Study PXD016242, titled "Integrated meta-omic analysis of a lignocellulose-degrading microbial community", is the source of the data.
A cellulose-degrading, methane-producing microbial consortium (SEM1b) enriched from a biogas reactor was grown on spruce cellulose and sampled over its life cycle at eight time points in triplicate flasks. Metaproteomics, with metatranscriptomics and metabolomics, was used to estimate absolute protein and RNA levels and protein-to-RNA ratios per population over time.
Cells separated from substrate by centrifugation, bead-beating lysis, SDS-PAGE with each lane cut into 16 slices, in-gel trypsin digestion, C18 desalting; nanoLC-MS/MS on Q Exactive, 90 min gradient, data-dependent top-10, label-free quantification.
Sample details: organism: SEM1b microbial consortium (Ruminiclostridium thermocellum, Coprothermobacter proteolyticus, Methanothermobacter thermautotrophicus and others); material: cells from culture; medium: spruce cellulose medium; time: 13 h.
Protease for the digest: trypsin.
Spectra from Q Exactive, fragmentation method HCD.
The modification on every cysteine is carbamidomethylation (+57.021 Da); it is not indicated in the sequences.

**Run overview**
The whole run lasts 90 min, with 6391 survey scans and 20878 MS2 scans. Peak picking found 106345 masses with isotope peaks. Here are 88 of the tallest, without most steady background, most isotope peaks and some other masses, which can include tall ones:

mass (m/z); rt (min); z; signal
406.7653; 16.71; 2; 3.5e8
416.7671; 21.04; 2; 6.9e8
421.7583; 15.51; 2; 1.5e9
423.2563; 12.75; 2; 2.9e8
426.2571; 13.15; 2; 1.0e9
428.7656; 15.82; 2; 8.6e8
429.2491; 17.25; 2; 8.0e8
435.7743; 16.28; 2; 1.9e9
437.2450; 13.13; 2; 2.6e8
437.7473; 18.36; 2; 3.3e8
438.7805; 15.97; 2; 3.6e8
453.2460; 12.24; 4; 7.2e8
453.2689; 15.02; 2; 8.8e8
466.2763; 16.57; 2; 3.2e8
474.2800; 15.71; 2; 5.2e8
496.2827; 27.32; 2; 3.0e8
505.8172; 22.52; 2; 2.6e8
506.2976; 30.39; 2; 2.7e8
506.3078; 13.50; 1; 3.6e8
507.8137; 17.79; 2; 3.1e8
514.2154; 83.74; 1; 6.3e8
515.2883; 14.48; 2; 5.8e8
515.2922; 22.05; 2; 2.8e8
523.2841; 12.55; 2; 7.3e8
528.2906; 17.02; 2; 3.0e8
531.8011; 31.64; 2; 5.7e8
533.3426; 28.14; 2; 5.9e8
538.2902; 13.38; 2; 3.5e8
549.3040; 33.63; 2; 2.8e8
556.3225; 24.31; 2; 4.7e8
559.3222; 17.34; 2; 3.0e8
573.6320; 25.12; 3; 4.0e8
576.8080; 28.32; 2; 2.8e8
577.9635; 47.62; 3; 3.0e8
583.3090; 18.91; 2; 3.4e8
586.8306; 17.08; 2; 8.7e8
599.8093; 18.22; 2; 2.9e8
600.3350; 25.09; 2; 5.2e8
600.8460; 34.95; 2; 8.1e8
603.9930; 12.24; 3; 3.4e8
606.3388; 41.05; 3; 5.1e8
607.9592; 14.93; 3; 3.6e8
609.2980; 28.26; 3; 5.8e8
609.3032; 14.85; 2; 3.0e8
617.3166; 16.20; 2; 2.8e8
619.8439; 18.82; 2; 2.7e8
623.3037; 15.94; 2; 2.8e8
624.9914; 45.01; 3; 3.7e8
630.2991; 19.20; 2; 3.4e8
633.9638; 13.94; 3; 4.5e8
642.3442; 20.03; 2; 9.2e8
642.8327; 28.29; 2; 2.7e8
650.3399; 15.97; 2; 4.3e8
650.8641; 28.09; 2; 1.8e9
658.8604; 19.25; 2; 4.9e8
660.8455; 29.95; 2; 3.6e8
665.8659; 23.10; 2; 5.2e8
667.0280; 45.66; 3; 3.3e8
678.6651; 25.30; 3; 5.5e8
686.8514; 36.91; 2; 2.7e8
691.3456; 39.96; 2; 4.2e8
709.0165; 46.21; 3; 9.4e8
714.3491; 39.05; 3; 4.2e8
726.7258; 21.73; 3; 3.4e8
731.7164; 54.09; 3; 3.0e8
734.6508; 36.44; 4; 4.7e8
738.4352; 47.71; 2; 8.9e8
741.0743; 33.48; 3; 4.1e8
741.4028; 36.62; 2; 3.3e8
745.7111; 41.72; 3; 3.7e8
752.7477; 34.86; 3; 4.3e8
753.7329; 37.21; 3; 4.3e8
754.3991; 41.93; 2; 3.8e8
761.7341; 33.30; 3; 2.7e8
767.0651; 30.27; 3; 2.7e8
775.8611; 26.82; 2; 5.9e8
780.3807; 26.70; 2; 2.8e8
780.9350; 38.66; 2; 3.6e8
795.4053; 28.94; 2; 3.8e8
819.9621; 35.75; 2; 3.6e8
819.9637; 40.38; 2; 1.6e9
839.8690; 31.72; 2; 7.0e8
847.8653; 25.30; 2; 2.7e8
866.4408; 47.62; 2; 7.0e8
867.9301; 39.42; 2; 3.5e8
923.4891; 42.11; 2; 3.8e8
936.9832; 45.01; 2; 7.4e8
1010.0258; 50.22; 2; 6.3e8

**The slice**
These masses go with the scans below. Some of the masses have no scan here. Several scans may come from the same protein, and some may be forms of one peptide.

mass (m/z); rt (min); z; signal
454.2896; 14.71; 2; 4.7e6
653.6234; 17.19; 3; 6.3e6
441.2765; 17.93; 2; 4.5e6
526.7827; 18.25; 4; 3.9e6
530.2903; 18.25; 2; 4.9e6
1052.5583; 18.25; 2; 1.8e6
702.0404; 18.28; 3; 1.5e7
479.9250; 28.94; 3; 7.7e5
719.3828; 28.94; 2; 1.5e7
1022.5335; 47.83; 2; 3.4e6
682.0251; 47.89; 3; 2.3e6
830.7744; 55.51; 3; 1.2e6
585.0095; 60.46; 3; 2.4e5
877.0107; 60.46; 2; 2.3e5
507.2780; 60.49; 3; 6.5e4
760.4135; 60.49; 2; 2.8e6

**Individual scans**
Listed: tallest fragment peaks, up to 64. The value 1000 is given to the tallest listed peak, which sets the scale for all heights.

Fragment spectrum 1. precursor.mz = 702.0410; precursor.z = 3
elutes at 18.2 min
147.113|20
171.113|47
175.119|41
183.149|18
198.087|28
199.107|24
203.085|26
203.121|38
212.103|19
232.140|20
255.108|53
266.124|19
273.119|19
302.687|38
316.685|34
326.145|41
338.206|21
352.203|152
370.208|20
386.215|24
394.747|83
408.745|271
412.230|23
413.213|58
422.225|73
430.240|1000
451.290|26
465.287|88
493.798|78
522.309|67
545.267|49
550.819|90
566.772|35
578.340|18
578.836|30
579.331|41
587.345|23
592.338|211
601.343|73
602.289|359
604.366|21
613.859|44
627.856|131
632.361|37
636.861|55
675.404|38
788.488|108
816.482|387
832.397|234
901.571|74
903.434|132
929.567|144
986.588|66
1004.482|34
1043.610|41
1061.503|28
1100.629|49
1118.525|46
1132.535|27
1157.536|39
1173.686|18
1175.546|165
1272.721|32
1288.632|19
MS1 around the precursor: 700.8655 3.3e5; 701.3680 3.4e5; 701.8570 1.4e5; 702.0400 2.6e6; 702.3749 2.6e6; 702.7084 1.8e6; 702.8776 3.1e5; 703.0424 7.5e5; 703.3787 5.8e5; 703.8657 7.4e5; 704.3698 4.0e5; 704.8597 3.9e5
Top candidate: AGHRPIALIGGGTAMVGDPTGR
How sure: high, 99%
Protein: Tyrosine--tRNA ligase (tyrS, A3DDC9, Acetivibrio thermocellus)
Matched peaks: 175.12: y1 +R, 232.14: y2 +G, 430.24: y4 +PT, 545.27: y5 +D, 602.29: y6 +G, 832.40: y8 +MV, 903.43: y9 +A, 1004.48: y10 +T, 1061.50: y11 +G, 1118.53: y12 +G, 1175.55: y13 +G, 1288.63: y14 +I, 266.12: b3 +AGH, 422.23: b4 +R, 632.36: b6 +PI, 316.69: b6++, 352.20: b7++ +A, 816.48: b8 +L, 408.75: b8++, 929.57: b9 +I, 465.29: b9++, 986.59: b10 +G, 493.80: b10++, 1043.61: b11 +G, 522.31: b11++, 1100.63: b12 +G, 550.82: b12++, 601.34: b13++ +T, 1272.72: b14 +A, 636.86: b14++, 412.23: y4-H2O, 413.21: y4-NH3, 1157.54: y13-H2O, 592.34: b13-H2O++, 627.86: b14-H2O++, 604.37: a6, 788.49: a8, 901.57: a9, 171.11: internal IG, 199.11: internal PT, 203.09: internal AM, 273.12: internal GGGT

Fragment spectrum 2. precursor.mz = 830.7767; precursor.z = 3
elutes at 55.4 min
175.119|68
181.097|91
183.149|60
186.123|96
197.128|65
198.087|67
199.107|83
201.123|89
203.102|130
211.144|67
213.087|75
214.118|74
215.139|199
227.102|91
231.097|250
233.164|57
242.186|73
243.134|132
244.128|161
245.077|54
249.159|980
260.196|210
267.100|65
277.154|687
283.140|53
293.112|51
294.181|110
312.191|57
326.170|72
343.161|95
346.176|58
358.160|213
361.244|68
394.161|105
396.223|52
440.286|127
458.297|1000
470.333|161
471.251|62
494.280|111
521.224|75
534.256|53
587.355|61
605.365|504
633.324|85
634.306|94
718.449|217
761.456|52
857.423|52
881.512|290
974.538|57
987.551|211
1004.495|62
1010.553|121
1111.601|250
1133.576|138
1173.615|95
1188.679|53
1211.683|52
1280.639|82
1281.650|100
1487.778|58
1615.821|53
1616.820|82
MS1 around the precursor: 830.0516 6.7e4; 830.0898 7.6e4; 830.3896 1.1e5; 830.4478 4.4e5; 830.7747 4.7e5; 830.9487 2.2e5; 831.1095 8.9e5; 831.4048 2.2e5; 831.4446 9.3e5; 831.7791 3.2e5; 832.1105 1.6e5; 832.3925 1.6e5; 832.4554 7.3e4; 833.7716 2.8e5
Top candidate: IYIEDLKEEFVTEYIFPTLK
How sure: high, 99%
Protein: Argininosuccinate synthase (argG, L7VSB5, Thermoclostridium stercorarium)
Matched peaks: 260.20: y2 +LK, 361.24: y3 +T, 458.30: y4 +P, 605.37: y5 +F, 718.45: y6 +I, 881.51: y7 +Y, 1010.55: y8 +E, 1111.60: y9 +T, 1615.82: y13, 277.15: b2 +IY, 634.31: b5 +IED, 1133.58: b9, 1280.64: b10 +F, 242.19: y2-H2O, 440.29: y4-H2O, 587.36: y5-H2O, 294.18: y5-H2O++, 249.16: a2, 181.10: internal PT-H2O, 197.13: internal TL-H2O, 199.11: internal PT, 201.12: internal VT, 203.10: internal TE-CO, 213.09: internal TE-H2O, 215.14: internal TL, 231.10: internal TE, 243.13: internal IE, 245.08: internal ED, 293.11: internal EY, 312.19: internal PTL, 346.18: internal FPT, 358.16: internal IED, 394.16: internal TEY, 521.22: internal YIED, 534.26: internal KEEF, 1281.65: b10 13C, 1616.82: y13 13C

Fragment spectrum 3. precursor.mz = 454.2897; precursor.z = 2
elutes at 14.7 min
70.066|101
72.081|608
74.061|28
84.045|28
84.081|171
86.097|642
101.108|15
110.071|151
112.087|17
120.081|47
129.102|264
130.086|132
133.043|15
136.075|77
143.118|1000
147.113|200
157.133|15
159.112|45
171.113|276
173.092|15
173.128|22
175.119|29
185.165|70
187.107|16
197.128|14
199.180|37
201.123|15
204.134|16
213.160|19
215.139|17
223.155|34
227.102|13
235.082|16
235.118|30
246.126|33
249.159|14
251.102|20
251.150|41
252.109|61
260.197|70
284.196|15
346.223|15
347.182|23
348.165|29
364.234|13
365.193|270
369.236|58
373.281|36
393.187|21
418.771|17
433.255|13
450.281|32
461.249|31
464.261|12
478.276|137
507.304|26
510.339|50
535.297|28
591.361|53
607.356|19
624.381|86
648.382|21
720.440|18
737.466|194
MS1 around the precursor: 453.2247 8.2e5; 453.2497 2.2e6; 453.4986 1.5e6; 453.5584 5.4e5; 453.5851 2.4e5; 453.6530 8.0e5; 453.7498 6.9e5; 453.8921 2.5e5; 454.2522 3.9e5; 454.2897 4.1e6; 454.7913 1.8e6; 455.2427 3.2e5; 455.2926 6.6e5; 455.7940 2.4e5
Top candidate: AVLNHILK
How sure: high, 99%
Protein: Aspartokinase (TEPIRE1_2138, F4LQV8, Tepidanaerobacter acetatoxydans)
Matched peaks: 147.11: y1 +K, 260.20: y2 +L, 373.28: y3 +I, 510.34: y4 +H, 624.38: y5 +N, 737.47: y6 +L, 369.24: y6++, 418.77: y7++ +V, 171.11: b2 +AV, 284.20: b3 +L, 535.30: b5 +NH, 648.38: b6 +I, 129.10: y1-H2O, 130.09: y1-NH3, 607.36: y5-NH3, 720.44: y6-NH3, 143.12: a2, 507.30: a5, 185.17: internal VL-CO, 213.16: internal VL, 223.16: internal HI-CO, 251.15: internal HI, 252.11: internal NH, 364.23: internal HIL, 365.19: internal LNH, 464.26: internal VLNH, 478.28: internal LNHI, 72.08: imm(V), 84.08: imm(K-NH3), 86.10: imm(L/I), 101.11: imm(K), 110.07: imm(H)

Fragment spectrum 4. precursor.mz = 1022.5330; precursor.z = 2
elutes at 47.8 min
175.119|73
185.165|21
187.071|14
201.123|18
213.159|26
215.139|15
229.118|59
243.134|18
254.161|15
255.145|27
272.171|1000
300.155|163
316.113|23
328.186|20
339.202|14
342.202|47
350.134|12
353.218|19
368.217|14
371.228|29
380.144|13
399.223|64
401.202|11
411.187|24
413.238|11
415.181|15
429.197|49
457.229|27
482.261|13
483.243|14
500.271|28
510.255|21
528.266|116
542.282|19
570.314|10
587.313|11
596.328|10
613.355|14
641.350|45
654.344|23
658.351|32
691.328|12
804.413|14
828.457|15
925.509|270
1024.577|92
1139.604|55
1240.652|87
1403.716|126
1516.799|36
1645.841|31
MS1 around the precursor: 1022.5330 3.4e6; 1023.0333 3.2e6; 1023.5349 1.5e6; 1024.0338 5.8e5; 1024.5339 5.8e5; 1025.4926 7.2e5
Top candidate: ADLVEIYTDVPGIAVTDPR
How sure: high, 99%
Protein: Aspartokinase (TEPIRE1_2138, F4LQV8, Tepidanaerobacter acetatoxydans)
Matched peaks: 175.12: y1 +R, 272.17: y2 +P, 587.31: y5 +VTD, 658.35: y6 +A, 828.46: y8 +GI, 925.51: y9 +P, 1024.58: y10 +V, 1139.60: y11 +D, 1240.65: y12 +T, 1403.72: y13 +Y, 1516.80: y14 +I, 1645.84: y15 +E, 187.07: b2 +AD, 300.16: b3 +L, 399.22: b4 +V, 528.27: b5 +E, 641.35: b6 +I, 804.41: b7 +Y, 254.16: y2-H2O, 255.15: y2-NH3, 510.26: b5-H2O, 371.23: a4, 500.27: a5, 613.36: a6, 185.17: internal LV-CO, 201.12: internal VT, 213.16: internal LV, 215.14: internal EI-CO, 229.12: internal DL, 243.13: internal EI, 328.19: internal DLV, 339.20: internal PGIA, 342.20: internal LVE, 380.14: internal YTD, 457.23: internal DLVE

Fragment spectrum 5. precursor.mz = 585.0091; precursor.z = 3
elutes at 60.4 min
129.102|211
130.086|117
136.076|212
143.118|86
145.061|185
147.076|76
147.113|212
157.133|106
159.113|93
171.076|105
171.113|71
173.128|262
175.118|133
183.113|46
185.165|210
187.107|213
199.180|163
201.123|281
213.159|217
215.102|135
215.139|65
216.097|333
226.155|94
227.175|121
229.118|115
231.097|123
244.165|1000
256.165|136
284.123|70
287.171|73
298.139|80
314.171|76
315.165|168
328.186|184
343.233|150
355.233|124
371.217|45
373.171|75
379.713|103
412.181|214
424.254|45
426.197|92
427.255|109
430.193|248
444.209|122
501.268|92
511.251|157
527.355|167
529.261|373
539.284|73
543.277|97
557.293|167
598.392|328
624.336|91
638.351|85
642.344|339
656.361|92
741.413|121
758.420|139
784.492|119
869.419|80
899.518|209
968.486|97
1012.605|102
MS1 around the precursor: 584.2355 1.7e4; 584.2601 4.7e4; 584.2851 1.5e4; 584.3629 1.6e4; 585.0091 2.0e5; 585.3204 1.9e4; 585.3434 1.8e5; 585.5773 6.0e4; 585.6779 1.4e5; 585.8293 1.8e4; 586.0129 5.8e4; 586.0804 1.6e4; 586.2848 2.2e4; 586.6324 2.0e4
Top candidate: SGAVDVIVIDSVAALVPK
How sure: high, 99%
Protein: Protein RecA (recA, B5Y8R3, Coprothermobacter proteolyticus)
Matched peaks: 147.11: y1 +K, 244.17: y2 +P, 343.23: y3 +V, 527.36: y5 +AL, 598.39: y6 +A, 784.49: y8 +SV, 899.52: y9 +D, 1012.61: y10 +I, 145.06: b2 +SG, 216.10: b3 +A, 315.17: b4 +V, 430.19: b5 +D, 529.26: b6 +V, 642.34: b7 +I, 741.41: b8 +V, 129.10: y1-H2O, 130.09: y1-NH3, 226.16: y2-H2O, 412.18: b5-H2O, 511.25: b6-H2O, 624.34: b7-H2O, 287.17: a4, 501.27: a6, 143.12: internal AV-CO, 159.11: internal SV-CO, 171.11: internal AV, 185.17: internal VI-CO, 187.11: internal SV, 201.12: internal ID-CO, 213.16: internal VI, 215.10: internal VD, 229.12: internal ID, 256.17: internal AAL, 314.17: internal VDV, 328.19: internal DVI, 355.23: internal VAAL, 373.17: internal DSVA, 427.26: internal VDVI

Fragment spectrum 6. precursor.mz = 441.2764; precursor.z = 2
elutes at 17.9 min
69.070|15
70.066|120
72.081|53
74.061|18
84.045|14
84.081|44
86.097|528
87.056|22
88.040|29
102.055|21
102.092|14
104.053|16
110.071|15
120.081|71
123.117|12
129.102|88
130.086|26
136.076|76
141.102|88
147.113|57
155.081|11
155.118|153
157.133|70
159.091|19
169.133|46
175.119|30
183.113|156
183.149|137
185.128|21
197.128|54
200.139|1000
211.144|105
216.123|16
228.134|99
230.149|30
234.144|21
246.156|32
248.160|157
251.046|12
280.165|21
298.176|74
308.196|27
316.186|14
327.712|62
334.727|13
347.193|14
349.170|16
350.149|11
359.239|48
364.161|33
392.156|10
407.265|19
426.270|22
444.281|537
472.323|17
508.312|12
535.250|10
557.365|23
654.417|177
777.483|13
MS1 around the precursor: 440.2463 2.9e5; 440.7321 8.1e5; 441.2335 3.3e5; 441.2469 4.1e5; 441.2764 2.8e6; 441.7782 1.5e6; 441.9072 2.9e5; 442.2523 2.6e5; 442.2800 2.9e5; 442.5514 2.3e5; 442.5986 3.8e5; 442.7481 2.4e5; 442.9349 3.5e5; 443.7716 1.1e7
Top candidate: NIPIPVTK
How sure: high, 99%
Protein: Argininosuccinate synthase (argG, L7VSB5, Thermoclostridium stercorarium)
Matched peaks: 147.11: y1 +K, 248.16: y2 +T, 444.28: y4 +PV, 557.37: y5 +I, 654.42: y6 +P, 327.71: y6++, 228.13: b2 +NI, 129.10: y1-H2O, 130.09: y1-NH3, 230.15: y2-H2O, 426.27: y4-H2O, 87.06: a1, 200.14: a2, 169.13: internal PV-CO, 183.15: internal IP-CO, 197.13: internal PV, 211.14: internal IP, 280.17: internal PVT-H2O, 298.18: internal PVT, 308.20: internal PIP, 407.27: internal PIPV, 508.31: internal PIPVT, 70.07: imm(P), 72.08: imm(V), 74.06: imm(T), 84.08: imm(K-NH3), 86.10: imm(L/I)

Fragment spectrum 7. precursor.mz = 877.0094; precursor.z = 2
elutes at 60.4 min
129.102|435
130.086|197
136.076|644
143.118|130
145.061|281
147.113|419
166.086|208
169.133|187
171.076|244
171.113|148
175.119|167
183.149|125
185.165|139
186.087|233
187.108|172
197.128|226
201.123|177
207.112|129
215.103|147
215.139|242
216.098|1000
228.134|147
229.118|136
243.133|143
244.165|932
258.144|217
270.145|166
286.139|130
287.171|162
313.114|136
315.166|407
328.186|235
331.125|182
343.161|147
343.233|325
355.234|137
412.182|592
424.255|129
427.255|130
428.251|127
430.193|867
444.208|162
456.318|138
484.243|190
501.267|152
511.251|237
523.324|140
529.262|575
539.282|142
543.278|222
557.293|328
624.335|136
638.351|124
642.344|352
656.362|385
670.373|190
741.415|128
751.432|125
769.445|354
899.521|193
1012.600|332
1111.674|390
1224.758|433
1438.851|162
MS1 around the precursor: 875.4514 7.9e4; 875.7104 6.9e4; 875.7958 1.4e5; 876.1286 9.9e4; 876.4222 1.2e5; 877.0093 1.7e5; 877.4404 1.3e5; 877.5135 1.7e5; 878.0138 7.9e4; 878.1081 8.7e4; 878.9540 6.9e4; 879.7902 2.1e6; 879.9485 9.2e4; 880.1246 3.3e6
Same neutral mass as scan 5, at another charge and at about the same time. The peaks in common include scan 5's b6, b7, b8, y1, y2, y3, y9 and y10.
Top candidate: SGAVDVIVIDSVAALVPK
How sure: high, 99%
Protein: Protein RecA (recA, B5Y8R3, Coprothermobacter proteolyticus)
Matched peaks: 147.11: y1 +K, 244.17: y2 +P, 343.23: y3 +V, 456.32: y4 +L, 899.52: y9, 1012.60: y10 +I, 1111.67: y11 +V, 1224.76: y12 +I, 1438.85: y14 +DV, 145.06: b2 +SG, 216.10: b3 +A, 315.17: b4 +V, 430.19: b5 +D, 529.26: b6 +V, 642.34: b7 +I, 741.42: b8 +V, 129.10: y1-H2O, 130.09: y1-NH3, 412.18: b5-H2O, 511.25: b6-H2O, 624.34: b7-H2O, 287.17: a4, 501.27: a6, 143.12: internal AV-CO, 169.13: internal VP-CO, 171.11: internal AV, 187.11: internal SV, 197.13: internal VP, 201.12: internal ID-CO, 215.10: internal VD, 228.13: internal GAV, 229.12: internal ID, 258.14: internal SVA, 286.14: internal AVD, 328.19: internal DVI, 343.16: internal GAVD, 355.23: internal VAAL, 427.26: internal VDVI

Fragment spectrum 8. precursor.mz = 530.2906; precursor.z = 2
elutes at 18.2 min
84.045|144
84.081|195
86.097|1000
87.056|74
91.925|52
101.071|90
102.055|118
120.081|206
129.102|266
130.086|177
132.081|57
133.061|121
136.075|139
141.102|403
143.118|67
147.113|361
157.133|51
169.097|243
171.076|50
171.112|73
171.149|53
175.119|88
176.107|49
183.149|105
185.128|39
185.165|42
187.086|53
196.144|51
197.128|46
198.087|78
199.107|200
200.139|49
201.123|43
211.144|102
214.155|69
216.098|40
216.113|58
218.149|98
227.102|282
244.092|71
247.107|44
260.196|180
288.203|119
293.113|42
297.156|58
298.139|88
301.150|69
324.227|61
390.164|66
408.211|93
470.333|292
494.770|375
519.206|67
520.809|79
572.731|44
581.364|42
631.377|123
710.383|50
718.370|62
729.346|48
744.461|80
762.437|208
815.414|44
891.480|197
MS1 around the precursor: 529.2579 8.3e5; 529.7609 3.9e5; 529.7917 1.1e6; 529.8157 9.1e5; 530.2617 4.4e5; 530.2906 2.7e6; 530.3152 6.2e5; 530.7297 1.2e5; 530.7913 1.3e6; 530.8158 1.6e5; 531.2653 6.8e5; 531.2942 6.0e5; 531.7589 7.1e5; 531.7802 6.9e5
Top candidate: none found

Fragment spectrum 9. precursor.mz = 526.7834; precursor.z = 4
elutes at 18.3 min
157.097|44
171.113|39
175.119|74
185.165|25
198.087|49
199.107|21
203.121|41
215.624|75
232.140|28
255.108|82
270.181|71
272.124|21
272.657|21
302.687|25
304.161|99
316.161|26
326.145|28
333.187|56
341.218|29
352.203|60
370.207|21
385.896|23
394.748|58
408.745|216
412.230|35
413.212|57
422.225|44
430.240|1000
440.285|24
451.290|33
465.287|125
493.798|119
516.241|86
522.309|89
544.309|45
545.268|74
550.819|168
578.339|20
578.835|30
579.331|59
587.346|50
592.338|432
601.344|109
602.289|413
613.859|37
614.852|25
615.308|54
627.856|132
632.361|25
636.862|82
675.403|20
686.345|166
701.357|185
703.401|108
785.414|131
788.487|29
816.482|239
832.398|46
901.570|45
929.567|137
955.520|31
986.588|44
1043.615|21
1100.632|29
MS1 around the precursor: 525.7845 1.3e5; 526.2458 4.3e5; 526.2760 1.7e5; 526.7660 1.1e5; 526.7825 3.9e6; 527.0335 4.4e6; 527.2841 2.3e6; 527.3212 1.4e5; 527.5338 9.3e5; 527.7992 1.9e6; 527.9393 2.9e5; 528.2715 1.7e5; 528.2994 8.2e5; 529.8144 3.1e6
The same neutral mass as scan 1, at another charge and at about the same time. Recurring here: that scan's b13++, b14++, y1, y2, y4, y5, y6 and y8.
Top candidate: AGHRPIALIGGGTAMVGDPTGR
How sure: high, 99%
Protein: Tyrosine--tRNA ligase (tyrS, A3DDC9, Acetivibrio thermocellus)
Matched peaks: 175.12: y1 +R, 232.14: y2 +G, 333.19: y3 +T, 430.24: y4 +P, 215.62: y4++, 545.27: y5 +D, 602.29: y6 +G, 701.36: y7 +V, 832.40: y8 +M, 422.23: b4, 632.36: b6 +PI, 703.40: b7 +A, 352.20: b7++, 816.48: b8 +L, 408.75: b8++, 929.57: b9 +I, 465.29: b9++, 986.59: b10 +G, 493.80: b10++, 1043.62: b11 +G, 522.31: b11++, 1100.63: b12 +G, 550.82: b12++, 601.34: b13++ +T, 636.86: b14++ +A, 316.16: y3-NH3, 412.23: y4-H2O, 413.21: y4-NH3, 592.34: b13-H2O++, 627.86: b14-H2O++, 675.40: a7, 788.49: a8, 901.57: a9, 157.10: internal VG, 171.11: internal IG, 199.11: internal PT, 272.12: internal VGD, 341.22: internal LIGG

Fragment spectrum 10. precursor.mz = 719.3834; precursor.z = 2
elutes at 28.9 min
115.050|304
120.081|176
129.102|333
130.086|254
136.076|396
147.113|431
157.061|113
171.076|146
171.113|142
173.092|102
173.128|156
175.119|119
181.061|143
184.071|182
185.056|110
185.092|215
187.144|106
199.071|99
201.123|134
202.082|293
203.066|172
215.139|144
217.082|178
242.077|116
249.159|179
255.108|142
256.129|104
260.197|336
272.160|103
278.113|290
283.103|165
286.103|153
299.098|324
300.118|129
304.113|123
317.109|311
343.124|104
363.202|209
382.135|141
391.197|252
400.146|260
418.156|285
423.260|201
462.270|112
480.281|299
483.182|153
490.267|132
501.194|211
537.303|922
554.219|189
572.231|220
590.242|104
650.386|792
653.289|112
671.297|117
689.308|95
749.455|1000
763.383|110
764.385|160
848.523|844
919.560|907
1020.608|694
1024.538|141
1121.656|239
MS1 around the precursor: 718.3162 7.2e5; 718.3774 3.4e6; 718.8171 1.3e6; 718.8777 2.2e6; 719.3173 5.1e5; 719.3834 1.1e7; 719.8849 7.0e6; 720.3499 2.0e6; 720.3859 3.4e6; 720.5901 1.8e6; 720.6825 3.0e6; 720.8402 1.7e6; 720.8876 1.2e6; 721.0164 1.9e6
Top candidate: GGSDTTAVVLGGYLK
How sure: high, 99%
Protein: Aspartokinase (TEPIRE1_2138, F4LQV8, Tepidanaerobacter acetatoxydans)
Matched peaks: 147.11: y1 +K, 260.20: y2 +L, 423.26: y3 +Y, 480.28: y4 +G, 537.30: y5 +G, 650.39: y6 +L, 749.46: y7 +V, 848.52: y8 +V, 919.56: y9 +A, 1020.61: y10 +T, 1121.66: y11 +T, 115.05: b2 +GG, 202.08: b3 +S, 317.11: b4 +D, 418.16: b5 +T, 590.24: b7 +TA, 689.31: b8 +V, 129.10: y1-H2O, 130.09: y1-NH3, 462.27: y4-H2O, 184.07: b3-H2O, 299.10: b4-H2O, 400.15: b5-H2O, 501.19: b6-H2O, 572.23: b7-H2O, 671.30: b8-H2O, 171.11: internal AV, 173.09: internal TA, 185.06: internal SD-H2O, 199.07: internal DT-H2O, 203.07: internal SD, 217.08: internal DT, 272.16: internal TAV, 278.11: internal GGY, 286.10: internal SDT-H2O, 304.11: internal SDT, 391.20: internal LGGY, 136.08: imm(Y)

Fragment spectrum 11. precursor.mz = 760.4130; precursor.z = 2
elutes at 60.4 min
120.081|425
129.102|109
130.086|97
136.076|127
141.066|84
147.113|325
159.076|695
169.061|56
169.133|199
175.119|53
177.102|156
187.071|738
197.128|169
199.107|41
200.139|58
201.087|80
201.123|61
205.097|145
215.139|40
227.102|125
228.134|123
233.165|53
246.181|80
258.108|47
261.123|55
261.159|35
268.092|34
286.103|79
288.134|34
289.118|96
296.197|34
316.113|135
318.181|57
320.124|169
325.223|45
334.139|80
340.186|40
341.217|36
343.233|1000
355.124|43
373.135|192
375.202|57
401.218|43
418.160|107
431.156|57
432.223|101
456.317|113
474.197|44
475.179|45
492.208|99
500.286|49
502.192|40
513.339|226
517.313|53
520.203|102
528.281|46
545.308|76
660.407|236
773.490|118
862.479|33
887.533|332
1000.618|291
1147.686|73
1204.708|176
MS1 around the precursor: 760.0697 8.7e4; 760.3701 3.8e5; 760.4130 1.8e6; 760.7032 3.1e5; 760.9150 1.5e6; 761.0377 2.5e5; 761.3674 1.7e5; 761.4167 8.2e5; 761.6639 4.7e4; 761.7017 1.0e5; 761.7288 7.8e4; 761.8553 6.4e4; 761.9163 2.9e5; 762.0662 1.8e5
Top candidate: DAEGFINLFGLPVK
How sure: high, 99%
Protein: Argininosuccinate synthase (argG, L7VSB5, Thermoclostridium stercorarium)
Matched peaks: 147.11: y1 +K, 246.18: y2 +V, 343.23: y3 +P, 456.32: y4 +L, 513.34: y5 +G, 660.41: y6 +F, 773.49: y7 +L, 887.53: y8 +N, 1000.62: y9 +I, 1147.69: y10 +F, 1204.71: y11 +G, 187.07: b2 +DA, 316.11: b3 +E, 373.14: b4 +G, 520.20: b5 +F, 129.10: y1-H2O, 130.09: y1-NH3, 325.22: y3-H2O, 169.06: b2-H2O, 355.12: b4-H2O, 502.19: b5-H2O, 159.08: a2, 492.21: a5, 169.13: internal PV-CO, 177.10: internal GF-CO, 197.13: internal PV, 200.14: internal IN-CO, 201.09: internal AE, 205.10: internal GF, 228.13: internal IN, 233.17: internal FI-CO, 258.11: internal AEG, 261.16: internal FI, 318.18: internal GFI, 334.14: internal EGF, 341.22: internal INL, 375.20: internal FIN, 432.22: internal GFIN, 120.08: imm(F)

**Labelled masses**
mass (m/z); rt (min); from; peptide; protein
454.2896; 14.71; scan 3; AVLNHILK; Aspartokinase (F4LQV8)
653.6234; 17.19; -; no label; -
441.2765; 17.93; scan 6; NIPIPVTK; argG
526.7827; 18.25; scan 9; AGHRPIALIGGGTAMVGDPTGR; tyrS
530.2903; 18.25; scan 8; no label; -
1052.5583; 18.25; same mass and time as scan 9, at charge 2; AGHRPIALIGGGTAMVGDPTGR; tyrS
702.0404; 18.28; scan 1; AGHRPIALIGGGTAMVGDPTGR; tyrS
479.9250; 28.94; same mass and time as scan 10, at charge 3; GGSDTTAVVLGGYLK; Aspartokinase (F4LQV8)
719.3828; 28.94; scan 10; GGSDTTAVVLGGYLK; Aspartokinase (F4LQV8)
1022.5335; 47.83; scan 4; ADLVEIYTDVPGIAVTDPR; Aspartokinase (F4LQV8)
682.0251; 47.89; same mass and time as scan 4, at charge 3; ADLVEIYTDVPGIAVTDPR; Aspartokinase (F4LQV8)
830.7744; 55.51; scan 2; IYIEDLKEEFVTEYIFPTLK; argG
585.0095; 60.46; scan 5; SGAVDVIVIDSVAALVPK; recA
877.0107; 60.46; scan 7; SGAVDVIVIDSVAALVPK; recA
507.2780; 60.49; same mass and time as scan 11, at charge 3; DAEGFINLFGLPVK; argG
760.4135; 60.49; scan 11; DAEGFINLFGLPVK; argG

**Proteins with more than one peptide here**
- Scans 2, 6 and 11: 3 peptides of Argininosuccinate synthase (argG, L7VSB5, Thermoclostridium stercorarium). These scans cover residues 60-79, 165-172 and 380-393 of its 407 residues.
- Scans 3, 4 and 10: 3 peptides of Aspartokinase (TEPIRE1_2138, F4LQV8, Tepidanaerobacter acetatoxydans). These scans cover residues 21-28 and 156-189 of its 394 residues.